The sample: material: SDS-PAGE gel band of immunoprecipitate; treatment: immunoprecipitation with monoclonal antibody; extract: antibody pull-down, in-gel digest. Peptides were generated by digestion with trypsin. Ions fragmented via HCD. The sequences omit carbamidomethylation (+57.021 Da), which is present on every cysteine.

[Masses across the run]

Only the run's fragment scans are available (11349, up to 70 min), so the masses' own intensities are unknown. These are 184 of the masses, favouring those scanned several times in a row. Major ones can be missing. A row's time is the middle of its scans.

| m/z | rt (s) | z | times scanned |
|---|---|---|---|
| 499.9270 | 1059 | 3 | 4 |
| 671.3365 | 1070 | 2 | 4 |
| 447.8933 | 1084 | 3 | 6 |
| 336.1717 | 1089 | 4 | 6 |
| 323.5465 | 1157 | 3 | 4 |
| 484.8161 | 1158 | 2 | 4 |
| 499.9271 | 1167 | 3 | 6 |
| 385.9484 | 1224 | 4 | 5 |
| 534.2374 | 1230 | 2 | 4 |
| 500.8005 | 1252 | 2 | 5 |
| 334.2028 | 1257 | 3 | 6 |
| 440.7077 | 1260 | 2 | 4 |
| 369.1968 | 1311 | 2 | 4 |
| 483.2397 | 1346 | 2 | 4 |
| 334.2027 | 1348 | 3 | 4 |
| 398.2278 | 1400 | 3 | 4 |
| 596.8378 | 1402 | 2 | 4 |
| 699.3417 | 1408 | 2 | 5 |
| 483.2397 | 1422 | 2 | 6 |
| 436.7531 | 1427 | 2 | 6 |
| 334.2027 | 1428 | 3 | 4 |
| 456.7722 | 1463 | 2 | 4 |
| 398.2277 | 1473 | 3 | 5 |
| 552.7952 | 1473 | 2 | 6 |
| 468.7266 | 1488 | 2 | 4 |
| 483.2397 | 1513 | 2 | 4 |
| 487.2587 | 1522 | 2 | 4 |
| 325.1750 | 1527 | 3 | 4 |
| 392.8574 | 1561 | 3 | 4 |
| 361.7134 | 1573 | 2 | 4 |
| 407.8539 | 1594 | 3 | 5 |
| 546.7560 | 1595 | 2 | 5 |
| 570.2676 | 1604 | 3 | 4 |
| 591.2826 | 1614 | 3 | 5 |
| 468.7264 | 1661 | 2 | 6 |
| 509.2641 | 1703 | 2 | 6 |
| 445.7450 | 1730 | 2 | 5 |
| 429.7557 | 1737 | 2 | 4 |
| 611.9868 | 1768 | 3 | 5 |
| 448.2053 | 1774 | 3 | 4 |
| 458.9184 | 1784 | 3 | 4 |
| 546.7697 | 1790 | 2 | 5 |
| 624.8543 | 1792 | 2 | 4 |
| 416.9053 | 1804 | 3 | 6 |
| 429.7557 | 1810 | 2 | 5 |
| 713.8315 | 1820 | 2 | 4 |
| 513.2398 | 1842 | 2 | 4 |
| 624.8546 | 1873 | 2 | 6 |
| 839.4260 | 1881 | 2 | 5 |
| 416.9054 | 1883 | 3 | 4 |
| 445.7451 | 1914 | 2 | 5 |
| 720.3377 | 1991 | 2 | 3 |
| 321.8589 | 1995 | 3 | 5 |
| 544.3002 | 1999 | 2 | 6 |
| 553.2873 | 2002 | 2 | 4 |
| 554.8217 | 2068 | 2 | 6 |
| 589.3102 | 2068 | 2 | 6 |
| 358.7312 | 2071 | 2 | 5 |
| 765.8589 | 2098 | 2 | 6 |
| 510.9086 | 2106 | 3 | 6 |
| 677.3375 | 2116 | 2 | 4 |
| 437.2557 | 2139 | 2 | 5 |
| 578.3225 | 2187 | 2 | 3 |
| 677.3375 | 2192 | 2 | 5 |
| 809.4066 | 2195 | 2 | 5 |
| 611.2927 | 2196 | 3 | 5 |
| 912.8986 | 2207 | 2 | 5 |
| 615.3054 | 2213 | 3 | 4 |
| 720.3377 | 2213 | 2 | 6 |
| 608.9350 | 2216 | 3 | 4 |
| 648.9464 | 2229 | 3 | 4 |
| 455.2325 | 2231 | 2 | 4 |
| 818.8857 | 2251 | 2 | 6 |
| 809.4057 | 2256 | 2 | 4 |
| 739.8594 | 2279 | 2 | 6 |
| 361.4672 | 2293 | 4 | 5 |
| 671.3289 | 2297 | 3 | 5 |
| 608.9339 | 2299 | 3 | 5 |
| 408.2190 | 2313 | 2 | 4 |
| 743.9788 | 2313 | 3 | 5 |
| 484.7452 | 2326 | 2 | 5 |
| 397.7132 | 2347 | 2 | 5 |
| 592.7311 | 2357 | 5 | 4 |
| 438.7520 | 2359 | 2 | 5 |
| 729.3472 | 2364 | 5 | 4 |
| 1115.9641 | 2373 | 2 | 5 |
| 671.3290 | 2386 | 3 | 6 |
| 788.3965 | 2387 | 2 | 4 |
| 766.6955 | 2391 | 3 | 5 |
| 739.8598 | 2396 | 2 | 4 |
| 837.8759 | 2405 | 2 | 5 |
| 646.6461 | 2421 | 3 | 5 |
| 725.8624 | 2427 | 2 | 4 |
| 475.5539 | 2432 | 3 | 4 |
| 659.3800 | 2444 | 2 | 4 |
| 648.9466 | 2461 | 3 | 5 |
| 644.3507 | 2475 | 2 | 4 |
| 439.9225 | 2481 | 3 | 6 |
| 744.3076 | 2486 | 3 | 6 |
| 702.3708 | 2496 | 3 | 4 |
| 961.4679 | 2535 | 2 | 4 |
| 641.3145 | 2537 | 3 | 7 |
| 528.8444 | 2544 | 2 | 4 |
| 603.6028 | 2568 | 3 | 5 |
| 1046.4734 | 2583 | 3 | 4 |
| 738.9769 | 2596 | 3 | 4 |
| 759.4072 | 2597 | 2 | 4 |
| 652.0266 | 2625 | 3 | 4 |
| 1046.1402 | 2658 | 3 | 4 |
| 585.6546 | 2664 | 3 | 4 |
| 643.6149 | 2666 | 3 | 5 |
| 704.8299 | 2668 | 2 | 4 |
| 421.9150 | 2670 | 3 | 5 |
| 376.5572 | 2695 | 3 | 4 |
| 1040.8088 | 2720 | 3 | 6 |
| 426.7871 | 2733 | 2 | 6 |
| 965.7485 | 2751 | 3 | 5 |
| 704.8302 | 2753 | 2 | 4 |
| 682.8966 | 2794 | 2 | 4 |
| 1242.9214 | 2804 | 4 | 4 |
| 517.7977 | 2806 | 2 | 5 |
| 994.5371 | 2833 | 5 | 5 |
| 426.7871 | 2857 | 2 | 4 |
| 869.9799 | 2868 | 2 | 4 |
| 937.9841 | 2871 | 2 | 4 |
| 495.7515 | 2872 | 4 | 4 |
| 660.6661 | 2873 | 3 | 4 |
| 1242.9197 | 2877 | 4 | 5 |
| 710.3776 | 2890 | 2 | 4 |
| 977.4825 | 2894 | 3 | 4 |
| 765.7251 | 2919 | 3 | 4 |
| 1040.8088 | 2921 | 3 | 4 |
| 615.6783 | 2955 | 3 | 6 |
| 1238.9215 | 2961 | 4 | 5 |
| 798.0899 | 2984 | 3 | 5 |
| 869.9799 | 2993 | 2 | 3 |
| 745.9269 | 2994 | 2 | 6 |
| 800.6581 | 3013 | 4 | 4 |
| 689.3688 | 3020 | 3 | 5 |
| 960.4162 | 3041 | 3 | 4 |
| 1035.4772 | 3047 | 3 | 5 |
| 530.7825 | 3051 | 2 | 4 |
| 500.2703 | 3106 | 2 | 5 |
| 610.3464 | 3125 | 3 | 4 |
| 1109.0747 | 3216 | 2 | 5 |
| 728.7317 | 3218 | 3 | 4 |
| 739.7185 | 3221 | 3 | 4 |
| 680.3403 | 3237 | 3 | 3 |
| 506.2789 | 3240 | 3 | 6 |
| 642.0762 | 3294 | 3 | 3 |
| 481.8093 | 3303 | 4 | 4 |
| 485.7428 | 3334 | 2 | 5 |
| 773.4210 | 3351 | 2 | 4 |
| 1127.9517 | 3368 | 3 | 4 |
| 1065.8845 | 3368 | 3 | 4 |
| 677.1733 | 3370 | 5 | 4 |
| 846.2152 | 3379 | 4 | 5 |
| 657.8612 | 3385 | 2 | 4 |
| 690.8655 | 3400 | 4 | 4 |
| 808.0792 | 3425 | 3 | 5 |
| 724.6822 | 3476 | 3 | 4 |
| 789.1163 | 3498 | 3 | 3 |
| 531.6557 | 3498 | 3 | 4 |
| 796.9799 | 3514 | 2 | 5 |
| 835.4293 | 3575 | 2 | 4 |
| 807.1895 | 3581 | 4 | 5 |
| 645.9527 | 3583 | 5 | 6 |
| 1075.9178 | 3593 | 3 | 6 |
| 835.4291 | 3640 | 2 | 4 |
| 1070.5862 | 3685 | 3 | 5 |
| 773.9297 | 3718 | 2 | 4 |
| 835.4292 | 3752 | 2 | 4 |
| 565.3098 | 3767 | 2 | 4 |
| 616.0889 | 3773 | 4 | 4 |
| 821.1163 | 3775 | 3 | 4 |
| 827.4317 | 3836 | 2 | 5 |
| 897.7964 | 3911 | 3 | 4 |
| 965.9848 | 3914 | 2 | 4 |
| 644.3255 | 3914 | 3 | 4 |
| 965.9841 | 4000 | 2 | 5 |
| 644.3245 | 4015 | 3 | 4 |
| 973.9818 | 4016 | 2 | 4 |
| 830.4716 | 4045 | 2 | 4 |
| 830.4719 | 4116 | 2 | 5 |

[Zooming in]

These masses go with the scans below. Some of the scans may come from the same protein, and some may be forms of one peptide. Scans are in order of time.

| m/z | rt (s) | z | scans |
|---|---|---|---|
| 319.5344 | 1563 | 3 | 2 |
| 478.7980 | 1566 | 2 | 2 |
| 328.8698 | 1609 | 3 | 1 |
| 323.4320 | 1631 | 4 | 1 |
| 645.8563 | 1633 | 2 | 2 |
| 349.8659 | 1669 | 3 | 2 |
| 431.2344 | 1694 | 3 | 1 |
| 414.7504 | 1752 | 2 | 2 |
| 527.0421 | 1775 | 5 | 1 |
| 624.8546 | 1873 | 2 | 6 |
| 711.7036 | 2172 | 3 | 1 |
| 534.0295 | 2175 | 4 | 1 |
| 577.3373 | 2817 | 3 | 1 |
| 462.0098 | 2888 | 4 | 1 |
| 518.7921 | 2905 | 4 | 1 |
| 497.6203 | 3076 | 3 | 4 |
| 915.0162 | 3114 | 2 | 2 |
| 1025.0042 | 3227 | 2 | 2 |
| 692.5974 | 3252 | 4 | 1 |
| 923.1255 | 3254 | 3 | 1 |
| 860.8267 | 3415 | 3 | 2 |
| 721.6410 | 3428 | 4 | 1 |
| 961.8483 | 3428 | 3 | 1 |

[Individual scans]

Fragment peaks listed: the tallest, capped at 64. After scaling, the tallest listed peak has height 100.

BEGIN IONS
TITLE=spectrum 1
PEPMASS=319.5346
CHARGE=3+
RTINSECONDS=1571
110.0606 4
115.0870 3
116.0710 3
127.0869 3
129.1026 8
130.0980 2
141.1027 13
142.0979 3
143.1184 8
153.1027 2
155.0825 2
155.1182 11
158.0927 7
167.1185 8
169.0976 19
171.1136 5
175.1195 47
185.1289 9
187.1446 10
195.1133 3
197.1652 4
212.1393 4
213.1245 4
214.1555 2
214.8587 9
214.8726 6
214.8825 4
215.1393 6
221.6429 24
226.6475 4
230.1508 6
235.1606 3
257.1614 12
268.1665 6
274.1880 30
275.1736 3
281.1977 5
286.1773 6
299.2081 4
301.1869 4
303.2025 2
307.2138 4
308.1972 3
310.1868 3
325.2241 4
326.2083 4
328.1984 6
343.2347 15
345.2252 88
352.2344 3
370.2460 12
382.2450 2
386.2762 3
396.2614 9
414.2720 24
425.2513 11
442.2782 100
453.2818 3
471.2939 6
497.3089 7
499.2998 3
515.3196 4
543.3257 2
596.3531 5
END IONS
Top candidate: KTLATPAVR
Confidence: high
From: Lipoamide acyltransferase component of branched-chain alpha-keto acid dehydrogenase complex, mitochondrial (DBT, P11182, Homo sapiens)
Matched peaks:
* 175.1195 = y1
* 274.1880 = y2
* 345.2252 = y3
* 442.2782 = y4
* 221.6429 = y4^2+
* 543.3257 = y5
* 230.1508 = b2
* 343.2347 = b3
* 414.2720 = b4
* 515.3196 = b5
* 158.0927 = y1-17
* 257.1614 = y2-17
* 328.1984 = y3-17
* 425.2513 = y4-17
* 596.3531 = y6-18
* 212.1393 = b2-18
* 213.1245 = b2-17
* 325.2241 = b3-18
* 326.2083 = b3-17
* 396.2614 = b4-18
* 497.3089 = b5-18
* 386.2762 = a4
* 141.1027 = internal-PA-28
* 143.1184 = internal-AV-28
* 169.0976 = internal-PA
* 171.1136 = internal-AV
* 185.1289 = internal-LA
* 187.1446 = internal-TL-28
* 215.1393 = internal-TL
* 268.1665 = internal-PAV
* 286.1773 = internal-TLA

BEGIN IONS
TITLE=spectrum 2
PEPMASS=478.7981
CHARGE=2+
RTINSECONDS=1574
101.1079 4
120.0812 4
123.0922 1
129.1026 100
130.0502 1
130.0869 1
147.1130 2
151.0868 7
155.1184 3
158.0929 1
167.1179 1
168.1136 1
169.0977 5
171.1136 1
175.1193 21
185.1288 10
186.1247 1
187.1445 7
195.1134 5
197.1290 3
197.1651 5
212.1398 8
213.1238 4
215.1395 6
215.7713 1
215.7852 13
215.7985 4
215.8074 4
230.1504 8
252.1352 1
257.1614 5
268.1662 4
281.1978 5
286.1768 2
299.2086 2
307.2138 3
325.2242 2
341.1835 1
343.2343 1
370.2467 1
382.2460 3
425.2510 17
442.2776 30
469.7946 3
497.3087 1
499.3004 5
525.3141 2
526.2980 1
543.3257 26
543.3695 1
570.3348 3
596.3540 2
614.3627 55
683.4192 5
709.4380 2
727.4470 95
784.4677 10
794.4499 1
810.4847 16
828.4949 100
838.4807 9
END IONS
The same neutral mass as scan 1, in a different charge state and at about the same time. Shared peaks include scan 1's b2, b3, y1, y4 and y5.
Top candidate: KTLATPAVR
Confidence: high
From: Lipoamide acyltransferase component of branched-chain alpha-keto acid dehydrogenase complex, mitochondrial (DBT, P11182, Homo sapiens)
Matched peaks:
* 175.1193 = y1
* 442.2776 = y4
* 543.3257 = y5
* 614.3627 = y6
* 727.4470 = y7
* 828.4949 = y8
* 230.1504 = b2
* 343.2343 = b3
* 158.0929 = y1-17
* 257.1614 = y2-17
* 425.2510 = y4-17
* 525.3141 = y5-18
* 526.2980 = y5-17
* 596.3540 = y6-18
* 709.4380 = y7-18
* 810.4847 = y8-18
* 212.1398 = b2-18
* 213.1238 = b2-17
* 325.2242 = b3-18
* 497.3087 = b5-18
* 101.1079 = a1
* 469.7946 = precursor-18^2+
* 169.0977 = internal-PA
* 171.1136 = internal-AV
* 185.1288 = internal-LA
* 187.1445 = internal-TL-28
* 197.1290 = internal-TL-18
* 215.1395 = internal-TL
* 268.1662 = internal-PAV
* 286.1768 = internal-TLA
* 341.1835 = internal-ATPA

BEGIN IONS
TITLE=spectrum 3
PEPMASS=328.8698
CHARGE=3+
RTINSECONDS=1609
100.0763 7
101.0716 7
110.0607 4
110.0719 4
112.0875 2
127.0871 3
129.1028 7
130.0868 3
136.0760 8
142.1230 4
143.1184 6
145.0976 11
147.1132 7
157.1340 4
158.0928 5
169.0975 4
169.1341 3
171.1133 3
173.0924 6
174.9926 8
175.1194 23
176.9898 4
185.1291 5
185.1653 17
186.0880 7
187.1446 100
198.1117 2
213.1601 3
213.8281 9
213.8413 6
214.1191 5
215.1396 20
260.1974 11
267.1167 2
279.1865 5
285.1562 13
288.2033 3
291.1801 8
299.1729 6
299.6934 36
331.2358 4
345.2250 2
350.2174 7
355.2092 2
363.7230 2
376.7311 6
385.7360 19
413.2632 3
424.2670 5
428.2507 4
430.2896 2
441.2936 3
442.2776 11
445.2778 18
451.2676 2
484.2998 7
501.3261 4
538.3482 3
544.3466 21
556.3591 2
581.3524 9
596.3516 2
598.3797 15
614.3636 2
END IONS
Top candidate: TLATPAVRR
Confidence: high
From: Lipoamide acyltransferase component of branched-chain alpha-keto acid dehydrogenase complex, mitochondrial (DBT, P11182, Homo sapiens)
Matched peaks:
* 175.1194 = y1
* 430.2896 = y3
* 501.3261 = y4
* 598.3797 = y5
* 299.6934 = y5^2+
* 350.2174 = y6^2+
* 385.7360 = y7^2+
* 442.2776 = y8^2+
* 215.1396 = b2
* 158.0928 = y1-17
* 413.2632 = y3-17
* 484.2998 = y4-17
* 581.3524 = y5-17
* 291.1801 = y5-17^2+
* 376.7311 = y7-18^2+
* 187.1446 = a2
* 143.1184 = internal-AV-28
* 145.0976 = internal-AT-28
* 157.1340 = internal-LA-28
* 169.0975 = internal-PA
* 171.1133 = internal-AV
* 173.0924 = internal-AT
* 185.1291 = internal-LA
* 424.2670 = internal-PAVR
* 112.0875 = R-17 immonium

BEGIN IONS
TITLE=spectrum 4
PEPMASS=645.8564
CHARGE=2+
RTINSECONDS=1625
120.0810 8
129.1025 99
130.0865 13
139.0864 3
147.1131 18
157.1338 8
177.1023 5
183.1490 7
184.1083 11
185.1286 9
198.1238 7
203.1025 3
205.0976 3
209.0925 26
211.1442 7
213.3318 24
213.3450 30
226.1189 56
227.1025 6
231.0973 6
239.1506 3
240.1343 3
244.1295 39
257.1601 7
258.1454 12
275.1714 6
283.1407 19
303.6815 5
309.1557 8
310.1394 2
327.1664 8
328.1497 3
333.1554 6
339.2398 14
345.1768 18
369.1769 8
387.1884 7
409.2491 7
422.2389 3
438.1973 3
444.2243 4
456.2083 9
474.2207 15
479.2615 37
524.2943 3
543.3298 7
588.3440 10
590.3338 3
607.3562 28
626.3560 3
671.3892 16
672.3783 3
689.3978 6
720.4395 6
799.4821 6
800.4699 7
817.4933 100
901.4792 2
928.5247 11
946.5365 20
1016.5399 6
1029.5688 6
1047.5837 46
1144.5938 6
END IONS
Top candidate: DKTEPIKGFQK
Confidence: high
From: Lipoamide acyltransferase component of branched-chain alpha-keto acid dehydrogenase complex, mitochondrial (DBT, P11182, Homo sapiens)
Matched peaks:
* 147.1131 = y1
* 275.1714 = y2
* 422.2389 = y3
* 479.2615 = y4
* 607.3562 = y5
* 720.4395 = y6
* 817.4933 = y7
* 409.2491 = y7^2+
* 946.5365 = y8
* 1047.5837 = y9
* 524.2943 = y9^2+
* 588.3440 = y10^2+
* 244.1295 = b2
* 345.1768 = b3
* 474.2207 = b4
* 1016.5399 = b9
* 1144.5938 = b10
* 129.1025 = y1-18
* 130.0865 = y1-17
* 257.1601 = y2-18
* 258.1454 = y2-17
* 590.3338 = y5-17
* 800.4699 = y7-17
* 928.5247 = y8-18
* 1029.5688 = y9-18
* 226.1189 = b2-18
* 227.1025 = b2-17
* 327.1664 = b3-18
* 328.1497 = b3-17
* 456.2083 = b4-18
* 177.1023 = internal-GF-28
* 183.1490 = internal-PI-28
* 203.1025 = internal-TE-28
* 205.0976 = internal-GF
* 211.1442 = internal-PI
* 231.0973 = internal-TE
* 333.1554 = internal-GFQ
* 339.2398 = internal-PIK
* 543.3298 = internal-PIKGF
* 671.3892 = internal-PIKGFQ
* 120.0810 = F immonium

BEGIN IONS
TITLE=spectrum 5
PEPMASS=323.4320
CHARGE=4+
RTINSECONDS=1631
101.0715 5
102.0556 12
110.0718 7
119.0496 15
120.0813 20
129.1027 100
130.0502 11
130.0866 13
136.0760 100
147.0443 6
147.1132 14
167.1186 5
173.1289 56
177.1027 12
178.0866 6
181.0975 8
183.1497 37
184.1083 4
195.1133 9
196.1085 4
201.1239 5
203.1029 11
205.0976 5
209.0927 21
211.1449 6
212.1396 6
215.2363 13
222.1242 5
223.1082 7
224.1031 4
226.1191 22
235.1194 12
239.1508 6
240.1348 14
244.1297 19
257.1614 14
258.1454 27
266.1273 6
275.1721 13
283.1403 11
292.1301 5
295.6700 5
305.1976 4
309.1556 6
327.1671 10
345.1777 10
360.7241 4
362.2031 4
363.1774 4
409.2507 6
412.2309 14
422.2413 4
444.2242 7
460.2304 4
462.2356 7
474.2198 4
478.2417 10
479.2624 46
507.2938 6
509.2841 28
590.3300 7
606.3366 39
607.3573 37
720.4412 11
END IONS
The same neutral mass as scan 4, in a different charge state and at about the same time. Recurring here: scan 4's b4, y1, y2, y3, y4, y5, y6 and y7^2+.
Top candidate: DKTEPIKGFQK
Confidence: high
From: Lipoamide acyltransferase component of branched-chain alpha-keto acid dehydrogenase complex, mitochondrial (DBT, P11182, Homo sapiens)
Matched peaks:
* 147.1132 = y1
* 275.1721 = y2
* 422.2413 = y3
* 479.2624 = y4
* 240.1348 = y4^2+
* 607.3573 = y5
* 720.4412 = y6
* 360.7241 = y6^2+
* 409.2507 = y7^2+
* 244.1297 = b2
* 345.1777 = b3
* 474.2198 = b4
* 129.1027 = y1-18
* 130.0866 = y1-17
* 257.1614 = y2-18
* 258.1454 = y2-17
* 462.2356 = y4-17
* 590.3300 = y5-17
* 295.6700 = y5-17^2+
* 226.1191 = b2-18
* 327.1671 = b3-18
* 101.0715 = Q immonium
* 102.0556 = E immonium
* 120.0813 = F immonium

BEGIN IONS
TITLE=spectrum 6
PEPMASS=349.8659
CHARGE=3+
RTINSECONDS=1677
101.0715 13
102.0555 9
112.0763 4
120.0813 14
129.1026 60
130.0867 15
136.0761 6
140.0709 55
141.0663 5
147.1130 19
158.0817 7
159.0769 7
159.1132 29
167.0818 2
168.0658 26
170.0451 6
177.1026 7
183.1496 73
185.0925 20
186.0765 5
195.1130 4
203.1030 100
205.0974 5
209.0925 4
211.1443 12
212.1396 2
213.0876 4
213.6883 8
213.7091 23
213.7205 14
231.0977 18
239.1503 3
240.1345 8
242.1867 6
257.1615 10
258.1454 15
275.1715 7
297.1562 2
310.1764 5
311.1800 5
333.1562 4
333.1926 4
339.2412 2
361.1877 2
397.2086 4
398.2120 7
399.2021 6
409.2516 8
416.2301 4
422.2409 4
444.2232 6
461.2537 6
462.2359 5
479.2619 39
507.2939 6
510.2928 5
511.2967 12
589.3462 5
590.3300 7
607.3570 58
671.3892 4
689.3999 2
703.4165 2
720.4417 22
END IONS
Compared with scan 4, the neutral mass is about 243.12 Da lighter. Shared peaks include scan 4's y1, y2, y3, y4, y5, y6 and y7^2+. Shifted by that mass: scan 4's b4 to 231.0977 (b2 here).
Top candidate: TEPIKGFQK
Confidence: high
From: Lipoamide acyltransferase component of branched-chain alpha-keto acid dehydrogenase complex, mitochondrial (DBT, P11182, Homo sapiens)
Matched peaks:
* 147.1130 = y1
* 275.1715 = y2
* 422.2409 = y3
* 479.2619 = y4
* 240.1345 = y4^2+
* 607.3570 = y5
* 720.4417 = y6
* 409.2516 = y7^2+
* 231.0977 = b2
* 129.1026 = y1-18
* 130.0867 = y1-17
* 257.1615 = y2-18
* 258.1454 = y2-17
* 461.2537 = y4-18
* 462.2359 = y4-17
* 590.3300 = y5-17
* 703.4165 = y6-17
* 213.0876 = b2-18
* 203.1030 = a2
* 177.1026 = internal-GF-28
* 183.1496 = internal-PI-28
* 205.0974 = internal-GF
* 211.1443 = internal-PI
* 242.1867 = internal-IK
* 333.1562 = internal-GFQ
* 333.1926 = internal-KGF
* 339.2412 = internal-PIK
* 671.3892 = internal-PIKGFQ
* 101.0715 = Q immonium
* 102.0555 = E immonium
* 120.0813 = F immonium

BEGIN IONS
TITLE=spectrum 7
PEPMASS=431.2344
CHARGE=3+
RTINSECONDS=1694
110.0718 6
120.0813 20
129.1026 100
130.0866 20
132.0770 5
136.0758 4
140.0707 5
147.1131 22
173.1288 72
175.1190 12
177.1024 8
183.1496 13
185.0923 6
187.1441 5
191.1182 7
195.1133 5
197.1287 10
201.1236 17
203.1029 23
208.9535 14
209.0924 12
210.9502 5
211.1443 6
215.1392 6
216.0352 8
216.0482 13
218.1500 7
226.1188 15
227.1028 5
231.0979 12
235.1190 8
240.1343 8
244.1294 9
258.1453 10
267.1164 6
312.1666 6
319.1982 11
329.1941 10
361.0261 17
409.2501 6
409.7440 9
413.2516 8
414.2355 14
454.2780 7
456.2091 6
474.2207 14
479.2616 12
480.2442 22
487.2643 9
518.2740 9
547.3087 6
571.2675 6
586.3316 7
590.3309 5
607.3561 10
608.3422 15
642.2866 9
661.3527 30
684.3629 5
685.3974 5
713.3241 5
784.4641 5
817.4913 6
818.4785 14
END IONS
Compared with scan 5, this peptide measures about 0.98 Da heavier. Recurring here: that scan's b2, b4 and y1. Shifted by that mass, divided by the ion's charge: that scan's y4 to 480.2442, y5 to 608.3422, y7^2+ to 409.7440.
Top candidate: DKTEPIKGFQ(deam)K
Confidence: fairly high
From: Lipoamide acyltransferase component of branched-chain alpha-keto acid dehydrogenase complex, mitochondrial (DBT, P11182, Homo sapiens)
Matched peaks:
* 147.1131 = y1
* 480.2442 = y4
* 608.3422 = y5
* 818.4785 = y7
* 409.7440 = y7^2+
* 244.1294 = b2
* 474.2207 = b4
* 684.3629 = b6
* 129.1026 = y1-18
* 130.0866 = y1-17
* 258.1453 = y2-18
* 226.1188 = b2-18
* 227.1028 = b2-17
* 456.2091 = b4-18
* 120.0813 = F immonium

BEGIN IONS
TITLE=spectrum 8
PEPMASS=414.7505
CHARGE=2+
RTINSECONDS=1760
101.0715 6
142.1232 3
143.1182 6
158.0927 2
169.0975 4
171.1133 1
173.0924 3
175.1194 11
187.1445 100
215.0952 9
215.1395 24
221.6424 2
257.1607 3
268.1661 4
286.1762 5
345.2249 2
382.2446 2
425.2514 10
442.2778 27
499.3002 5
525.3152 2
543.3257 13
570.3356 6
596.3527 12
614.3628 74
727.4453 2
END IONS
Relative to scan 2, the neutral mass is about 128.10 Da lighter. The peaks in common include that scan's y1, y4, y5, y6 and y7. Shifted by that mass: that scan's b3 to 215.1395 (b2 here).
Top candidate: TLATPAVR
Confidence: high
From: Lipoamide acyltransferase component of branched-chain alpha-keto acid dehydrogenase complex, mitochondrial (DBT, P11182, Homo sapiens)
Matched peaks:
* 175.1194 = y1
* 345.2249 = y3
* 442.2778 = y4
* 221.6424 = y4^2+
* 543.3257 = y5
* 614.3628 = y6
* 727.4453 = y7
* 215.1395 = b2
* 286.1762 = b3
* 158.0927 = y1-17
* 257.1607 = y2-17
* 425.2514 = y4-17
* 525.3152 = y5-18
* 596.3527 = y6-18
* 268.1661 = b3-18
* 187.1445 = a2
* 143.1182 = internal-AV-28
* 169.0975 = internal-PA
* 171.1133 = internal-AV
* 173.0924 = internal-AT

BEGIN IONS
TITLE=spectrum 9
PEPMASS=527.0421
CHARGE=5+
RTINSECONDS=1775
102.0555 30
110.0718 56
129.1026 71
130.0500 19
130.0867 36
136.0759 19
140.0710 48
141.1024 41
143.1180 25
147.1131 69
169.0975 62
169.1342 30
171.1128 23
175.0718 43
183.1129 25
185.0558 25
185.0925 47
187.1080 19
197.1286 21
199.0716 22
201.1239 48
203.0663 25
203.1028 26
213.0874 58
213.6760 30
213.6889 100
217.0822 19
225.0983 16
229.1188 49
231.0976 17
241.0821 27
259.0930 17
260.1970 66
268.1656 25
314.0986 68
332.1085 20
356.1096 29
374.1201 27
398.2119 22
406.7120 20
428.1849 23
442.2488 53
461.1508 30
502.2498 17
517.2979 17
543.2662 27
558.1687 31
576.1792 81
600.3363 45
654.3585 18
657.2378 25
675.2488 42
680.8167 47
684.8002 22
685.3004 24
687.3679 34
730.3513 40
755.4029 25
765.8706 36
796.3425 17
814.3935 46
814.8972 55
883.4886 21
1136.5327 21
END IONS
Top candidate: DSEEDVVETPAVSHDEHTHQEIK
Confidence: high
From: Lipoamide acyltransferase component of branched-chain alpha-keto acid dehydrogenase complex, mitochondrial (DBT, P11182, Homo sapiens)
Matched peaks:
* 147.1131 = y1
* 260.1970 = y2
* 517.2979 = y4
* 654.3585 = y5
* 755.4029 = y6
* 1136.5327 = y9
* 680.8167 = y11^2+
* 730.3513 = y12^2+
* 765.8706 = y13^2+
* 814.3935 = y14^2+
* 543.2662 = y14^3+
* 203.0663 = b2
* 332.1085 = b3
* 461.1508 = b4
* 576.1792 = b5
* 675.2488 = b6
* 129.1026 = y1-18
* 130.0867 = y1-17
* 502.2498 = y8-18^2+
* 185.0558 = b2-18
* 314.0986 = b3-18
* 558.1687 = b5-18
* 657.2378 = b6-18
* 175.0718 = a2
* 141.1024 = internal-PA-28
* 143.1180 = internal-AV-28
* 169.0975 = internal-PA
* 171.1128 = internal-AV
* 187.1080 = internal-VS
* 199.0716 = internal-SE-18
* 201.1239 = internal-VE-28
* 203.1028 = internal-ET-28
* 213.0874 = internal-ET-18
* 217.0822 = internal-SE
* 225.0983 = internal-SH
* 229.1188 = internal-VE
* 231.0976 = internal-ET
* 241.0821 = internal-EE-18
* 259.0930 = internal-EE
* 268.1656 = internal-PAV
* 356.1096 = internal-EED-18
* 374.1201 = internal-EED
* 102.0555 = E immonium
* 110.0718 = H immonium
* 814.8972 = y14^2+ M+1

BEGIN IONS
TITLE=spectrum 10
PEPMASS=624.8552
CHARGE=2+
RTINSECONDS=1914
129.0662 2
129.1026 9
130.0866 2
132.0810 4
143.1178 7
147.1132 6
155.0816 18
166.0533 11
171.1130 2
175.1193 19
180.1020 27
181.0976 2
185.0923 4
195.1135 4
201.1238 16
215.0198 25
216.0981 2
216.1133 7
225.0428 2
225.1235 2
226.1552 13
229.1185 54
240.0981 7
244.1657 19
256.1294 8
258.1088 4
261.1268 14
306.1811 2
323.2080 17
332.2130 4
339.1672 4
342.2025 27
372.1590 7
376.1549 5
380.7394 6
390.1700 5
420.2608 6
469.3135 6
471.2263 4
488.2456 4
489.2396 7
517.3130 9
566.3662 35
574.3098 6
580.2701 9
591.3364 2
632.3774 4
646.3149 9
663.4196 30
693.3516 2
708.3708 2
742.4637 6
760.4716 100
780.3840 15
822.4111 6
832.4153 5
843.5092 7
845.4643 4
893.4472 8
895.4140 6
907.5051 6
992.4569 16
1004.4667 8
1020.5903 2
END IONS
Top candidate: VEIM(ox)PPPPKPK
Confidence: high
From: Lipoamide acyltransferase component of branched-chain alpha-keto acid dehydrogenase complex, mitochondrial (DBT, P11182, Homo sapiens)
Matched peaks:
* 147.1132 = y1
* 244.1657 = y2
* 469.3135 = y4
* 566.3662 = y5
* 663.4196 = y6
* 332.2130 = y6^2+
* 760.4716 = y7
* 380.7394 = y7^2+
* 907.5051 = y8
* 1020.5903 = y9
* 229.1185 = b2
* 342.2025 = b3
* 489.2396 = b4
* 129.1026 = y1-18
* 130.0866 = y1-17
* 226.1552 = y2-18
* 843.5092 = y8-64
* 471.2263 = b4-18
* 201.1238 = a2
* 195.1135 = internal-PP
* 261.1268 = internal-IM(ox)
* 323.2080 = internal-PPK
* 372.1590 = internal-EIM(ox)-18
* 390.1700 = internal-EIM(ox)
* 420.2608 = internal-PPPK
* 517.3130 = internal-PPPPK

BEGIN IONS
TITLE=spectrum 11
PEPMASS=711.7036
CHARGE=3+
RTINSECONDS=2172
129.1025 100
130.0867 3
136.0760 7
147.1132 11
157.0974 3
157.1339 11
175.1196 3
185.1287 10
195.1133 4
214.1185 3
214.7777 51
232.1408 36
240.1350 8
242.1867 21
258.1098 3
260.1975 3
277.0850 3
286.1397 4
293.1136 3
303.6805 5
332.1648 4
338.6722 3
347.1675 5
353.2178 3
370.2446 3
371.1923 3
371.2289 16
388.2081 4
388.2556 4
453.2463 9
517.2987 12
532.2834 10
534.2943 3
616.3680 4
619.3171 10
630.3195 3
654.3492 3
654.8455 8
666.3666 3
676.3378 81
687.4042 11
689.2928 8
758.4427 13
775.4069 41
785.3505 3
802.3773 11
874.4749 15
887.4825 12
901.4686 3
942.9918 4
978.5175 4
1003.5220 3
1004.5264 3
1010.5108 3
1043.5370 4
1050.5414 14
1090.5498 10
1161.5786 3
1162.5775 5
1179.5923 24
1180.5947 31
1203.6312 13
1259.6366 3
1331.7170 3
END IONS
Top candidate: LAM(ox)ENNIKLSEVVGSGKDGR
Confidence: high
From: Lipoamide acyltransferase component of branched-chain alpha-keto acid dehydrogenase complex, mitochondrial (DBT, P11182, Homo sapiens)
Matched peaks:
* 175.1196 = y1
* 232.1408 = y2
* 347.1675 = y3
* 532.2834 = y5
* 619.3171 = y6
* 676.3378 = y7
* 338.6722 = y7^2+
* 775.4069 = y8
* 388.2081 = y8^2+
* 874.4749 = y9
* 1003.5220 = y10
* 1090.5498 = y11
* 1203.6312 = y12
* 1331.7170 = y13
* 666.3666 = y13^2+
* 901.4686 = y17^2+
* 1010.5108 = y19^2+
* 185.1287 = b2
* 332.1648 = b3
* 689.2928 = b6
* 802.3773 = b7
* 1259.6366 = b11
* 630.3195 = b11^2+
* 978.5175 = y19-64^2+
* 785.3505 = b7-17
* 157.1339 = a2
* 129.1025 = internal-VG-28
* 157.0974 = internal-VG
* 242.1867 = internal-IK
* 277.0850 = internal-M(ox)E
* 1004.5264 = y10 M+1

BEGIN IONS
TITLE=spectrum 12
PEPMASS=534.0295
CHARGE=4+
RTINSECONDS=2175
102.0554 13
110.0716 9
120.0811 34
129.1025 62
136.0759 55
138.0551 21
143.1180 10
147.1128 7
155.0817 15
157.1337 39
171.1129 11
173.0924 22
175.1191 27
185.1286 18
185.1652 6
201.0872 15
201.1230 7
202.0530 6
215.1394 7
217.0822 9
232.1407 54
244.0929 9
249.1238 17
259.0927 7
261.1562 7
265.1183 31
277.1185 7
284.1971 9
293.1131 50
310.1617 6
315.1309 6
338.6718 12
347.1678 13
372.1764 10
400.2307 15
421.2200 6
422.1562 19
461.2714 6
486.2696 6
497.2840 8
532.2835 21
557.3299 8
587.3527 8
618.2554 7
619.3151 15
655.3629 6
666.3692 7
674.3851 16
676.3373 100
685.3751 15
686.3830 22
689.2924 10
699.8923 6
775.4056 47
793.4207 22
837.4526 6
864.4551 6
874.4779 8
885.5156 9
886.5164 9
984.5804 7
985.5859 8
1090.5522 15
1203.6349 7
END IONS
The same neutral mass as scan 11, in a different charge state and at about the same time. The peaks in common include scan 11's y6, y7, y7^2+, y8, y9, y11, y12 and y13^2+.
Top candidate: LAM(ox)ENNIKLSEVVGSGKDGR
Confidence: high
From: Lipoamide acyltransferase component of branched-chain alpha-keto acid dehydrogenase complex, mitochondrial (DBT, P11182, Homo sapiens)
Matched peaks:
* 175.1191 = y1
* 232.1407 = y2
* 347.1678 = y3
* 532.2835 = y5
* 619.3151 = y6
* 310.1617 = y6^2+
* 676.3373 = y7
* 338.6718 = y7^2+
* 775.4056 = y8
* 874.4779 = y9
* 1090.5522 = y11
* 1203.6349 = y12
* 666.3692 = y13^2+
* 185.1286 = b2
* 689.2924 = b6
* 157.1337 = a2
* 102.0554 = E immonium

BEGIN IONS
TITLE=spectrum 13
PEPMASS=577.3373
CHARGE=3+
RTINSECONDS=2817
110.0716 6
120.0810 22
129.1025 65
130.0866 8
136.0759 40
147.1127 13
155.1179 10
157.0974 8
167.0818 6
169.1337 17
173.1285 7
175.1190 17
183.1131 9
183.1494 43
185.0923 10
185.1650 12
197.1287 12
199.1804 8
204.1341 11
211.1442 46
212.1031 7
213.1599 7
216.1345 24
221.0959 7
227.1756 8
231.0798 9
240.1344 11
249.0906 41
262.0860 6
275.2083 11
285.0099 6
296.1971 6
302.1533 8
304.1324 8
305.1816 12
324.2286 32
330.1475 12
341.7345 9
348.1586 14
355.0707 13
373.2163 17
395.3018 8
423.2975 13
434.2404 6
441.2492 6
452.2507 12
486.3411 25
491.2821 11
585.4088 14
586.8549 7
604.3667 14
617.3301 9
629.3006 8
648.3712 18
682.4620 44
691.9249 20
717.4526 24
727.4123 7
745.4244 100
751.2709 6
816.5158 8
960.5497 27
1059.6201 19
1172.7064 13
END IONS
Top candidate: M(ox)TVPILVSKPPVFTGK
Confidence: high
From: Lipoamide acyltransferase component of branched-chain alpha-keto acid dehydrogenase complex, mitochondrial (DBT, P11182, Homo sapiens)
Matched peaks:
* 147.1127 = y1
* 204.1341 = y2
* 305.1816 = y3
* 452.2507 = y4
* 648.3712 = y6
* 745.4244 = y7
* 373.2163 = y7^2+
* 960.5497 = y9
* 1059.6201 = y10
* 1172.7064 = y11
* 586.8549 = y11^2+
* 691.9249 = y13^2+
* 249.0906 = b2
* 348.1586 = b3
* 129.1025 = y1-18
* 130.0866 = y1-17
* 434.2404 = y4-18
* 727.4123 = y7-18
* 185.0923 = b2-64
* 231.0798 = b2-18
* 330.1475 = b3-18
* 221.0959 = a2
* 324.2286 = internal-PIL
* 423.2975 = internal-VPIL
* 441.2492 = internal-PPVF
* 120.0810 = F immonium

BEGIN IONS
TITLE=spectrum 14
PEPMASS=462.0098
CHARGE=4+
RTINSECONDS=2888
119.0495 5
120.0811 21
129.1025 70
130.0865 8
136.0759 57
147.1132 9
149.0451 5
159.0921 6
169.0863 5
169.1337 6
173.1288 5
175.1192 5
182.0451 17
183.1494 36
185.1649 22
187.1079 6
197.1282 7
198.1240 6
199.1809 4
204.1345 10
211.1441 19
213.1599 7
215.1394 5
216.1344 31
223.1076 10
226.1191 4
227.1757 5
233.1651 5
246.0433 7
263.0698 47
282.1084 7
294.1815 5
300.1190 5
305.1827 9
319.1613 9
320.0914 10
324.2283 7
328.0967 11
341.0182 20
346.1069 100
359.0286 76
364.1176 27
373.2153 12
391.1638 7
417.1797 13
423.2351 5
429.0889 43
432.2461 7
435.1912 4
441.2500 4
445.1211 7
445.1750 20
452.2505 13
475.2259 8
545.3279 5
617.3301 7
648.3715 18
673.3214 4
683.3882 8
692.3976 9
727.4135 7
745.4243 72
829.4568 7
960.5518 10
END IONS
Against scan 13, the neutral mass is about 115.02 Da heavier. Shared peaks include scan 13's y1, y2, y3, y4, y6, y7, y7^2+ and y9. Moved by the same mass: scan 13's b2 to 364.1176 (b3 here).
Top candidate: DM(ox)TVPILVSKPPVFTGK
Confidence: high
From: Lipoamide acyltransferase component of branched-chain alpha-keto acid dehydrogenase complex, mitochondrial (DBT, P11182, Homo sapiens)
Matched peaks:
* 147.1132 = y1
* 204.1345 = y2
* 305.1827 = y3
* 452.2505 = y4
* 648.3715 = y6
* 745.4243 = y7
* 373.2153 = y7^2+
* 960.5518 = y9
* 263.0698 = b2
* 364.1176 = b3
* 673.3214 = b6
* 129.1025 = y1-18
* 130.0865 = y1-17
* 187.1079 = y2-17
* 727.4135 = y7-18
* 300.1190 = b3-64
* 346.1069 = b3-18
* 445.1750 = b4-18
* 294.1815 = internal-PPV
* 324.2283 = internal-PIL
* 441.2500 = internal-PPVF
* 120.0811 = F immonium

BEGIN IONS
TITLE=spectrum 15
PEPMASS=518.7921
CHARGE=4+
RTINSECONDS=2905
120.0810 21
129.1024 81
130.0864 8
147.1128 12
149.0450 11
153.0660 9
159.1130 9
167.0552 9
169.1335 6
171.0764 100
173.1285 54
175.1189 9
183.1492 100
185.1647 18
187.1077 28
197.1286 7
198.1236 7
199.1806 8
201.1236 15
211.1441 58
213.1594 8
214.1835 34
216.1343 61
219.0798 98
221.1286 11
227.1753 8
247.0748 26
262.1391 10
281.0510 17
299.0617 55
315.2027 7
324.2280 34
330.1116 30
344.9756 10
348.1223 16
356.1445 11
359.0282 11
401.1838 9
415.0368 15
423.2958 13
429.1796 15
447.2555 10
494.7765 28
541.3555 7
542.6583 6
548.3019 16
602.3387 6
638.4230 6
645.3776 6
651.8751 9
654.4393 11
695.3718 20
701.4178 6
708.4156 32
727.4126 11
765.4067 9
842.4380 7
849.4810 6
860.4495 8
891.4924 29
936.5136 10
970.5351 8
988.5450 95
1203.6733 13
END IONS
Top candidate: DMTVPILVSKPPVFTGKDK
Confidence: high
From: Lipoamide acyltransferase component of branched-chain alpha-keto acid dehydrogenase complex, mitochondrial (DBT, P11182, Homo sapiens)
Matched peaks:
* 147.1128 = y1
* 262.1391 = y2
* 447.2555 = y4
* 548.3019 = y5
* 695.3718 = y6
* 891.4924 = y8
* 988.5450 = y9
* 494.7765 = y9^2+
* 1203.6733 = y11
* 602.3387 = y11^2+
* 651.8751 = y12^2+
* 708.4156 = y13^2+
* 542.6583 = y15^3+
* 247.0748 = b2
* 348.1223 = b3
* 129.1024 = y1-18
* 130.0864 = y1-17
* 187.1077 = y3-17^2+
* 970.5351 = y9-18
* 330.1116 = b3-18
* 429.1796 = b4-18
* 219.0798 = a2
* 315.2027 = internal-VSK
* 324.2280 = internal-PIL
* 423.2958 = internal-VPIL
* 638.4230 = internal-PILVSK
* 120.0810 = F immonium

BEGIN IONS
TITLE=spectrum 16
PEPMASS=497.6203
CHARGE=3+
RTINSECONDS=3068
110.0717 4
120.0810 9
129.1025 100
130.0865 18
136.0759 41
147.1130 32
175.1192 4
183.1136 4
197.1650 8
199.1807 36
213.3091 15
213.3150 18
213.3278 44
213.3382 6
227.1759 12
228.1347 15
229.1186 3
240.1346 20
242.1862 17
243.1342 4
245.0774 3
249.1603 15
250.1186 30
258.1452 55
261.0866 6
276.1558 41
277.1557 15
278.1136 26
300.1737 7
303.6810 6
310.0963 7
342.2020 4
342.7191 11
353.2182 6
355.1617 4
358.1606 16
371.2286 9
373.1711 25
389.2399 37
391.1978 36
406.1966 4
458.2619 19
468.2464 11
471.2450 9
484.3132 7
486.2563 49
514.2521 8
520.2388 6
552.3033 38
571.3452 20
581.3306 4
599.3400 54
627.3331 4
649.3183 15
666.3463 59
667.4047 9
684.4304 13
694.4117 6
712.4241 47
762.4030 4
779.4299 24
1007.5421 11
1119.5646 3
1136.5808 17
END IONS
Top candidate: ILKEDILNYLEK
Confidence: high
From: Lipoamide acyltransferase component of branched-chain alpha-keto acid dehydrogenase complex, mitochondrial (DBT, P11182, Homo sapiens)
Matched peaks:
* 147.1130 = y1
* 276.1558 = y2
* 389.2399 = y3
* 552.3033 = y4
* 666.3463 = y5
* 779.4299 = y6
* 1007.5421 = y8
* 1136.5808 = y9
* 227.1759 = b2
* 484.3132 = b4
* 599.3400 = b5
* 300.1737 = b5^2+
* 712.4241 = b6
* 129.1025 = y1-18
* 130.0865 = y1-17
* 258.1452 = y2-18
* 371.2286 = y3-18
* 649.3183 = y5-17
* 762.4030 = y6-17
* 1119.5646 = y9-17
* 581.3306 = b5-18
* 694.4117 = b6-18
* 199.1807 = a2
* 571.3452 = a5
* 684.4304 = a6
* 228.1347 = internal-LN
* 229.1186 = internal-DI
* 242.1862 = internal-LK
* 243.1342 = internal-LE
* 245.0774 = internal-ED
* 249.1603 = internal-YL-28
* 250.1186 = internal-NY-28
* 277.1557 = internal-YL
* 278.1136 = internal-NY
* 342.2020 = internal-DIL
* 355.1617 = internal-KED-18
* 358.1606 = internal-EDI
* 373.1711 = internal-KED
* 391.1978 = internal-LNY
* 406.1966 = internal-YLE
* 471.2450 = internal-EDIL
* 486.2563 = internal-LKED
* 520.2388 = internal-NYLE
* 136.0759 = Y immonium

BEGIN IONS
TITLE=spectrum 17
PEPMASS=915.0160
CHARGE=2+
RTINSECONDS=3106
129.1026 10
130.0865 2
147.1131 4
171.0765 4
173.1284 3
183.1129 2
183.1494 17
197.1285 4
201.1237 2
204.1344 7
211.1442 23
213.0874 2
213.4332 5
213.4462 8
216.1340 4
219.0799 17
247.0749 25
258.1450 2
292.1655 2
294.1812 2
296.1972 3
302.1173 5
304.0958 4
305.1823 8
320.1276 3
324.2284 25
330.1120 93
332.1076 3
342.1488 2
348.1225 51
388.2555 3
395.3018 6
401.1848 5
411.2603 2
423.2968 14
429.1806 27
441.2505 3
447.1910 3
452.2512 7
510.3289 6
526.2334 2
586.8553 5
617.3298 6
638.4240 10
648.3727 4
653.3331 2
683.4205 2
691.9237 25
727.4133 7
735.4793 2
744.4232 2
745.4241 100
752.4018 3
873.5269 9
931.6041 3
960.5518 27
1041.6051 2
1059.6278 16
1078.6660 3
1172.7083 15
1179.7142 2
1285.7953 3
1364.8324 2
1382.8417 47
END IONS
Compared with scan 14, this peptide measures about 15.99 Da lighter. Recurring here: that scan's y1, y2, y3, y4, y6, y7 and y9. Moved by the same mass: that scan's b2 to 247.0749, b3 to 348.1225.
Top candidate: DMTVPILVSKPPVFTGK
Confidence: high
From: Lipoamide acyltransferase component of branched-chain alpha-keto acid dehydrogenase complex, mitochondrial (DBT, P11182, Homo sapiens)
Matched peaks:
* 147.1131 = y1
* 204.1344 = y2
* 305.1823 = y3
* 452.2512 = y4
* 648.3727 = y6
* 745.4241 = y7
* 873.5269 = y8
* 960.5518 = y9
* 1059.6278 = y10
* 1172.7083 = y11
* 586.8553 = y11^2+
* 1285.7953 = y12
* 1382.8417 = y13
* 691.9237 = y13^2+
* 247.0749 = b2
* 348.1225 = b3
* 447.1910 = b4
* 129.1026 = y1-18
* 130.0865 = y1-17
* 727.4133 = y7-18
* 1041.6051 = y10-18
* 1364.8324 = y13-18
* 330.1120 = b3-18
* 429.1806 = b4-18
* 526.2334 = b5-18
* 752.4018 = b7-18
* 219.0799 = a2
* 320.1276 = a3
* 173.1284 = internal-TV-28
* 183.1129 = internal-TV-18
* 183.1494 = internal-PI-28
* 197.1285 = internal-VP
* 201.1237 = internal-TV
* 211.1442 = internal-PI
* 216.1340 = internal-SK
* 294.1812 = internal-PPV
* 324.2284 = internal-PIL
* 411.2603 = internal-TVPI
* 423.2968 = internal-VPIL
* 441.2505 = internal-PPVF
* 510.3289 = internal-PILVS
* 638.4240 = internal-PILVSK

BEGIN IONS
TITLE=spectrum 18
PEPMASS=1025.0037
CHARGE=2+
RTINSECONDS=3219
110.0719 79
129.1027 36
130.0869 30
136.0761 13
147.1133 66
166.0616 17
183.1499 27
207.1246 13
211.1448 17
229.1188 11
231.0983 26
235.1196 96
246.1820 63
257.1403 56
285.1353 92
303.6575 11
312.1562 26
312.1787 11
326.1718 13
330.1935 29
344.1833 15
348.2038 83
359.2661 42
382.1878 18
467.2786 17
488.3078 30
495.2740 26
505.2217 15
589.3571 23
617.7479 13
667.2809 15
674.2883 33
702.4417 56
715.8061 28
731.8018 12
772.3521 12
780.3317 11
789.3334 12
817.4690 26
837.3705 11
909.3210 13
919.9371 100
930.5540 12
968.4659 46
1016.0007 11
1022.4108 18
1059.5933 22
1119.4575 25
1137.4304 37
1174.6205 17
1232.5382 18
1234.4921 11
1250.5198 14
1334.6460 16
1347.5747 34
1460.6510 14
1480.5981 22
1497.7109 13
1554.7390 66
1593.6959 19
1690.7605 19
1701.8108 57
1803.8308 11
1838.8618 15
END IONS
Top candidate: IPHFGYCDEIDLTELVK
Confidence: high
From: Lipoamide acyltransferase component of branched-chain alpha-keto acid dehydrogenase complex, mitochondrial (DBT, P11182, Homo sapiens)
Matched peaks:
* 147.1133 = y1
* 246.1820 = y2
* 359.2661 = y3
* 488.3078 = y4
* 589.3571 = y5
* 702.4417 = y6
* 817.4690 = y7
* 930.5540 = y8
* 1059.5933 = y9
* 1174.6205 = y10
* 1334.6460 = y11
* 1497.7109 = y12
* 1554.7390 = y13
* 1701.8108 = y14
* 1838.8618 = y15
* 919.9371 = y15^2+
* 968.4659 = y16^2+
* 211.1448 = b2
* 348.2038 = b3
* 495.2740 = b4
* 1119.4575 = b9
* 1232.5382 = b10
* 1347.5747 = b11
* 674.2883 = b11^2+
* 1460.6510 = b12
* 1690.7605 = b14
* 1803.8308 = b15
* 129.1027 = y1-18
* 130.0869 = y1-17
* 330.1935 = b3-18
* 772.3521 = b13-18^2+
* 183.1499 = a2
* 467.2786 = a4
* 1016.0007 = precursor-18^2+
* 207.1246 = internal-PH-28
* 229.1188 = internal-ID
* 231.0983 = internal-TE
* 235.1196 = internal-PH
* 257.1403 = internal-HF-28
* 285.1353 = internal-HF
* 326.1718 = internal-LTE-18
* 344.1833 = internal-LTE
* 382.1878 = internal-PHF
* 505.2217 = internal-HFGY
* 110.0719 = H immonium
* 136.0761 = Y immonium

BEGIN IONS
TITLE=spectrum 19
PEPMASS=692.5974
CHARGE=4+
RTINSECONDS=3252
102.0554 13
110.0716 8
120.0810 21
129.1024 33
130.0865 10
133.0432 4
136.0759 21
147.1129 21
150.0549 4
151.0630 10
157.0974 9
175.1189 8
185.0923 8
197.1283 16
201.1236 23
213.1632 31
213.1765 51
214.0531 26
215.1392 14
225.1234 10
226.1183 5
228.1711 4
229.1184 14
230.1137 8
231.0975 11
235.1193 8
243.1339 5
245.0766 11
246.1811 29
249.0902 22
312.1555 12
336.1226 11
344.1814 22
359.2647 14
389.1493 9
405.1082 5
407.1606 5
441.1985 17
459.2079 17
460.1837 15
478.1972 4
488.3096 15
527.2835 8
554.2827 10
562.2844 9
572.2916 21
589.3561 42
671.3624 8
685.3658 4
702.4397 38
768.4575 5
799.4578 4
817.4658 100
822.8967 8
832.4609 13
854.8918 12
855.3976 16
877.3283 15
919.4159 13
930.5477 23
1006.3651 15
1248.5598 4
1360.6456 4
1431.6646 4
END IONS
Compared with scan 18, the neutral mass is about 718.37 Da heavier. The peaks in common include scan 18's y1, y2, y3, y4, y5, y6, y7 and y8.
Top candidate: TM(ox)SAALKIPHFGYCDEIDLTELVK
Confidence: high
From: Lipoamide acyltransferase component of branched-chain alpha-keto acid dehydrogenase complex, mitochondrial (DBT, P11182, Homo sapiens)
Matched peaks:
* 147.1129 = y1
* 246.1811 = y2
* 359.2647 = y3
* 488.3096 = y4
* 589.3561 = y5
* 702.4397 = y6
* 817.4658 = y7
* 930.5477 = y8
* 249.0902 = b2
* 336.1226 = b3
* 407.1606 = b4
* 478.1972 = b5
* 832.4609 = b8
* 854.8918 = b15^2+
* 919.4159 = b16^2+
* 129.1024 = y1-18
* 130.0865 = y1-17
* 228.1711 = y2-18
* 799.4578 = y7-18
* 185.0923 = b2-64
* 389.1493 = b4-18
* 460.1837 = b5-18
* 527.2835 = b6-64
* 768.4575 = b8-64
* 197.1283 = internal-LT-18
* 201.1236 = internal-ID-28
* 215.1392 = internal-LT
* 225.1234 = internal-EI-18
* 229.1184 = internal-ID
* 230.1137 = internal-SAA
* 231.0975 = internal-TE
* 235.1193 = internal-PH
* 243.1339 = internal-EI
* 245.0766 = internal-DE
* 344.1814 = internal-LTE
* 405.1082 = internal-CDE
* 459.2079 = internal-DLTE
* 102.0554 = E immonium
* 110.0716 = H immonium
* 120.0810 = F immonium
* 133.0432 = C(cam) immonium
* 136.0759 = Y immonium
* 855.3976 = b15^2+ M+1

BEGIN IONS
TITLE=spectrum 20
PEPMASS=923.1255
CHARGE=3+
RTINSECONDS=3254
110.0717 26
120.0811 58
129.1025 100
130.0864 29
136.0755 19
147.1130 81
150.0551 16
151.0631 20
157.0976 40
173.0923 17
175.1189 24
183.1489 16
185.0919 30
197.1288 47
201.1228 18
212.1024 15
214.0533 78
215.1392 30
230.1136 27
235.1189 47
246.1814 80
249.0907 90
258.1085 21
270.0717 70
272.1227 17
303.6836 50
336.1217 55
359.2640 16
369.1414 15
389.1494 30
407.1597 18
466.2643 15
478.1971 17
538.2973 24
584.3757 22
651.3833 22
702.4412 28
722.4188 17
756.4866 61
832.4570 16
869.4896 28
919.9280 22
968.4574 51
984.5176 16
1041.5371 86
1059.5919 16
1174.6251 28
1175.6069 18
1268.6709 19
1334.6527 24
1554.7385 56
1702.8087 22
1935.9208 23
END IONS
The same neutral mass as scan 19, at another charge and at about the same time. Shared peaks include scan 19's b3, b4, b5, b8, y1, y2, y3 and y6.
Top candidate: TM(ox)SAALKIPHFGYCDEIDLTELVK
Confidence: high
From: Lipoamide acyltransferase component of branched-chain alpha-keto acid dehydrogenase complex, mitochondrial (DBT, P11182, Homo sapiens)
Matched peaks:
* 147.1130 = y1
* 246.1814 = y2
* 359.2640 = y3
* 702.4412 = y6
* 1059.5919 = y9
* 1174.6251 = y10
* 1334.6527 = y11
* 1554.7385 = y13
* 919.9280 = y15^2+
* 1935.9208 = y16
* 968.4574 = y16^2+
* 249.0907 = b2
* 336.1217 = b3
* 407.1597 = b4
* 478.1971 = b5
* 832.4570 = b8
* 129.1025 = y1-18
* 130.0864 = y1-17
* 185.0919 = b2-64
* 272.1227 = b3-64
* 389.1494 = b4-18
* 197.1288 = internal-LT-18
* 212.1024 = internal-SAA-18
* 215.1392 = internal-LT
* 230.1136 = internal-SAA
* 235.1189 = internal-PH
* 110.0717 = H immonium
* 120.0811 = F immonium
* 136.0755 = Y immonium

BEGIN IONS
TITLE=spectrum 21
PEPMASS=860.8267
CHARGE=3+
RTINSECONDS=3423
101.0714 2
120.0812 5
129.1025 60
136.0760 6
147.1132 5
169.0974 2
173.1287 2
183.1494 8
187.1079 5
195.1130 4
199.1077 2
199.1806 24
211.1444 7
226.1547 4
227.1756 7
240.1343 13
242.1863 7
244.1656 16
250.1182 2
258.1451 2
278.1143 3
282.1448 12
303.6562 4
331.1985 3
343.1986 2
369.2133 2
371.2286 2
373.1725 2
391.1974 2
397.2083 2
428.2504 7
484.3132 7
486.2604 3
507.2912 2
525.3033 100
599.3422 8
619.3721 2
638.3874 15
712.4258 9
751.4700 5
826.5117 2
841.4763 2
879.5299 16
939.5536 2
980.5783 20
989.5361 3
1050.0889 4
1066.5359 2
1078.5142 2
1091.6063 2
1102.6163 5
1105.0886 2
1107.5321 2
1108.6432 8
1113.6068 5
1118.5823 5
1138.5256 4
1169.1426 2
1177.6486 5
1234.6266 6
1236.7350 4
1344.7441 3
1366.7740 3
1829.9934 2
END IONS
Relative to scan 16, the neutral mass is about 1089.62 Da heavier. Shared peaks include that scan's b2, b4, b5, b6 and y1.
Top candidate: ILKEDILNYLEKQTGAILPPSPK
Confidence: high
From: Lipoamide acyltransferase component of branched-chain alpha-keto acid dehydrogenase complex, mitochondrial (DBT, P11182, Homo sapiens)
Matched peaks:
* 147.1132 = y1
* 244.1656 = y2
* 331.1985 = y3
* 428.2504 = y4
* 525.3033 = y5
* 638.3874 = y6
* 751.4700 = y7
* 879.5299 = y9
* 980.5783 = y10
* 1108.6432 = y11
* 1236.7350 = y12
* 1113.6068 = y20^2+
* 1177.6486 = y21^2+
* 227.1756 = b2
* 484.3132 = b4
* 599.3422 = b5
* 712.4258 = b6
* 939.5536 = b8
* 1102.6163 = b9
* 1344.7441 = b11
* 1829.9934 = b16
* 129.1025 = y1-18
* 226.1547 = y2-18
* 507.2912 = y5-18
* 1091.6063 = y11-17
* 1105.0886 = y20-17^2+
* 199.1806 = a2
* 183.1494 = internal-LP-28
* 195.1130 = internal-PP
* 211.1444 = internal-LP
* 240.1343 = internal-KE-18
* 242.1863 = internal-LK
* 250.1182 = internal-NY-28
* 258.1451 = internal-KE
* 278.1143 = internal-NY
* 282.1448 = internal-PPS
* 343.1986 = internal-TGAI
* 371.2286 = internal-LKE
* 373.1725 = internal-KED
* 391.1974 = internal-LNY
* 101.0714 = Q immonium
* 136.0760 = Y immonium

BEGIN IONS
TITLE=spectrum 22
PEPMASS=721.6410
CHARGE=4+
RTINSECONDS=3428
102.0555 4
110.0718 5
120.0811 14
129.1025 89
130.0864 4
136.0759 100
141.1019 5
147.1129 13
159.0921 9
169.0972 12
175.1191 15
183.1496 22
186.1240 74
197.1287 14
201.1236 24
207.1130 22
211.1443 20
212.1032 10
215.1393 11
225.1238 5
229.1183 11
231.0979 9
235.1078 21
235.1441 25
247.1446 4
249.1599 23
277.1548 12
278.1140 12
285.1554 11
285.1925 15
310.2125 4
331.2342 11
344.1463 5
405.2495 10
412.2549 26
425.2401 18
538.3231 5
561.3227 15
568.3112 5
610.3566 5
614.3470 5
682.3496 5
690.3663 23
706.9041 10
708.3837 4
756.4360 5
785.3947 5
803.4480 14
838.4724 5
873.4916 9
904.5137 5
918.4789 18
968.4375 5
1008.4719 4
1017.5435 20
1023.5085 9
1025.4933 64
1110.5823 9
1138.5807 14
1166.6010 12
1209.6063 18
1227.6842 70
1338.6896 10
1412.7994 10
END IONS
Top candidate: KLYYNLDDIAYVGKPLVDIETEALK
Confidence: high
From: Lipoamide acyltransferase component of branched-chain alpha-keto acid dehydrogenase complex, mitochondrial (DBT, P11182, Homo sapiens)
Matched peaks:
* 147.1129 = y1
* 331.2342 = y3
* 561.3227 = y5
* 690.3663 = y6
* 803.4480 = y7
* 918.4789 = y8
* 1017.5435 = y9
* 1227.6842 = y11
* 614.3470 = y11^2+
* 1412.7994 = y13
* 706.9041 = y13^2+
* 756.4360 = y14^2+
* 873.4916 = y16^2+
* 405.2495 = b3
* 568.3112 = b4
* 682.3496 = b5
* 1025.4933 = b8
* 1138.5807 = b9
* 1209.6063 = b10
* 129.1025 = y1-18
* 130.0864 = y1-17
* 1008.4719 = b8-17
* 1110.5823 = a9
* 183.1496 = internal-PL-28
* 186.1240 = internal-GK
* 201.1236 = internal-LD-28
* 207.1130 = internal-AY-28
* 211.1443 = internal-PL
* 229.1183 = internal-LD
* 231.0979 = internal-ET
* 235.1078 = internal-AY
* 249.1599 = internal-LY-28
* 277.1548 = internal-LY
* 278.1140 = internal-YN
* 285.1925 = internal-VGK
* 310.2125 = internal-PLV
* 344.1463 = internal-LDD
* 425.2401 = internal-PLVD
* 538.3231 = internal-PLVDI
* 102.0555 = E immonium
* 136.0759 = Y immonium

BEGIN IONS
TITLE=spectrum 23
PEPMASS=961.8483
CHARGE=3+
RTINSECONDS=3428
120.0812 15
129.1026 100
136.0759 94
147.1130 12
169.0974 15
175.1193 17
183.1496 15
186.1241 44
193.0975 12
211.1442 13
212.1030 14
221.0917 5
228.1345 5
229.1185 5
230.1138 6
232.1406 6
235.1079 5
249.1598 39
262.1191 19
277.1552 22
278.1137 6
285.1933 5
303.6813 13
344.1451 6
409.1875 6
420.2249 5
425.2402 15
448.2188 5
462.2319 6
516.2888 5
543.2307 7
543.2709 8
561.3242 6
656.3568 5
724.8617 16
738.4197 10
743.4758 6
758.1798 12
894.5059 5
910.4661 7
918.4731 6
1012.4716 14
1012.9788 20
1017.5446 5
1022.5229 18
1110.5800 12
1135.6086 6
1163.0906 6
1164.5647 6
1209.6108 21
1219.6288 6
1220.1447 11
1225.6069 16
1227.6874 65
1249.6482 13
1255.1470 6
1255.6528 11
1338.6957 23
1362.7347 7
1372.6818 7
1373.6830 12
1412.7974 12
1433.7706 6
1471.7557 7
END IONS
The same neutral mass as scan 22, in a different charge state and at about the same time. Shared peaks include scan 22's b10, y1, y5, y8, y9, y11 and y13.
Top candidate: KLYYNLDDIAYVGKPLVDIETEALK
Confidence: fairly high
From: Lipoamide acyltransferase component of branched-chain alpha-keto acid dehydrogenase complex, mitochondrial (DBT, P11182, Homo sapiens)
Matched peaks:
* 147.1130 = y1
* 561.3242 = y5
* 918.4731 = y8
* 1017.5446 = y9
* 1227.6874 = y11
* 1412.7974 = y13
* 910.4661 = b7
* 1209.6108 = b10
* 1372.6818 = b11
* 1471.7557 = b12
* 129.1026 = y1-18
* 285.1933 = internal-VGK
* 344.1451 = internal-LDD
* 425.2402 = internal-PLVD
* 136.0759 = Y immonium

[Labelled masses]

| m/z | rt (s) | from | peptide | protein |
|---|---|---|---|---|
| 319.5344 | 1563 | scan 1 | KTLATPAVR | DBT |
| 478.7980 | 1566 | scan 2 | KTLATPAVR | DBT |
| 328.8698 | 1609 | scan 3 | TLATPAVRR | DBT |
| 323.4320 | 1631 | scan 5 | DKTEPIKGFQK | DBT |
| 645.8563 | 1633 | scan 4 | DKTEPIKGFQK | DBT |
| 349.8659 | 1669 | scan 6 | TEPIKGFQK | DBT |
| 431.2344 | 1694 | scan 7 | DKTEPIKGFQ(deam)K | DBT |
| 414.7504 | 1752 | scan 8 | TLATPAVR | DBT |
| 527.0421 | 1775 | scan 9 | DSEEDVVETPAVSHDEHTHQEIK | DBT |
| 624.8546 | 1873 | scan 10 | VEIM(ox)PPPPKPK | DBT |
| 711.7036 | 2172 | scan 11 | LAM(ox)ENNIKLSEVVGSGKDGR | DBT |
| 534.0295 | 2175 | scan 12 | LAM(ox)ENNIKLSEVVGSGKDGR | DBT |
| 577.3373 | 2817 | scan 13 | M(ox)TVPILVSKPPVFTGK | DBT |
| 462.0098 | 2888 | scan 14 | DM(ox)TVPILVSKPPVFTGK | DBT |
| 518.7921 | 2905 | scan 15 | DMTVPILVSKPPVFTGKDK | DBT |
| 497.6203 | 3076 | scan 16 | ILKEDILNYLEK | DBT |
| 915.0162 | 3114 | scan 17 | DMTVPILVSKPPVFTGK | DBT |
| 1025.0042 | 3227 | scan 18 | IPHFGYCDEIDLTELVK | DBT |
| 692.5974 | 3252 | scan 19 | TM(ox)SAALKIPHFGYCDEIDLTELVK | DBT |
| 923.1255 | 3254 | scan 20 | TM(ox)SAALKIPHFGYCDEIDLTELVK | DBT |
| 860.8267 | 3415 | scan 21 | ILKEDILNYLEKQTGAILPPSPK | DBT |
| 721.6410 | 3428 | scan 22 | KLYYNLDDIAYVGKPLVDIETEALK | DBT |
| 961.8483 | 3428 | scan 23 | KLYYNLDDIAYVGKPLVDIETEALK | DBT |

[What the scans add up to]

- Scans 1, 2, 3, 4, 5, 6, 7, 8, 9, 10, 11, 12, 13, 14, 15, 16, 17, 18, 19, 20, 21, 22 and 23: 16 peptides of Lipoamide acyltransferase component of branched-chain alpha-keto acid dehydrogenase complex, mitochondrial (DBT, P11182, Homo sapiens). These scans cover residues 120-167, 170-261 and 266-289 of its 482 residues.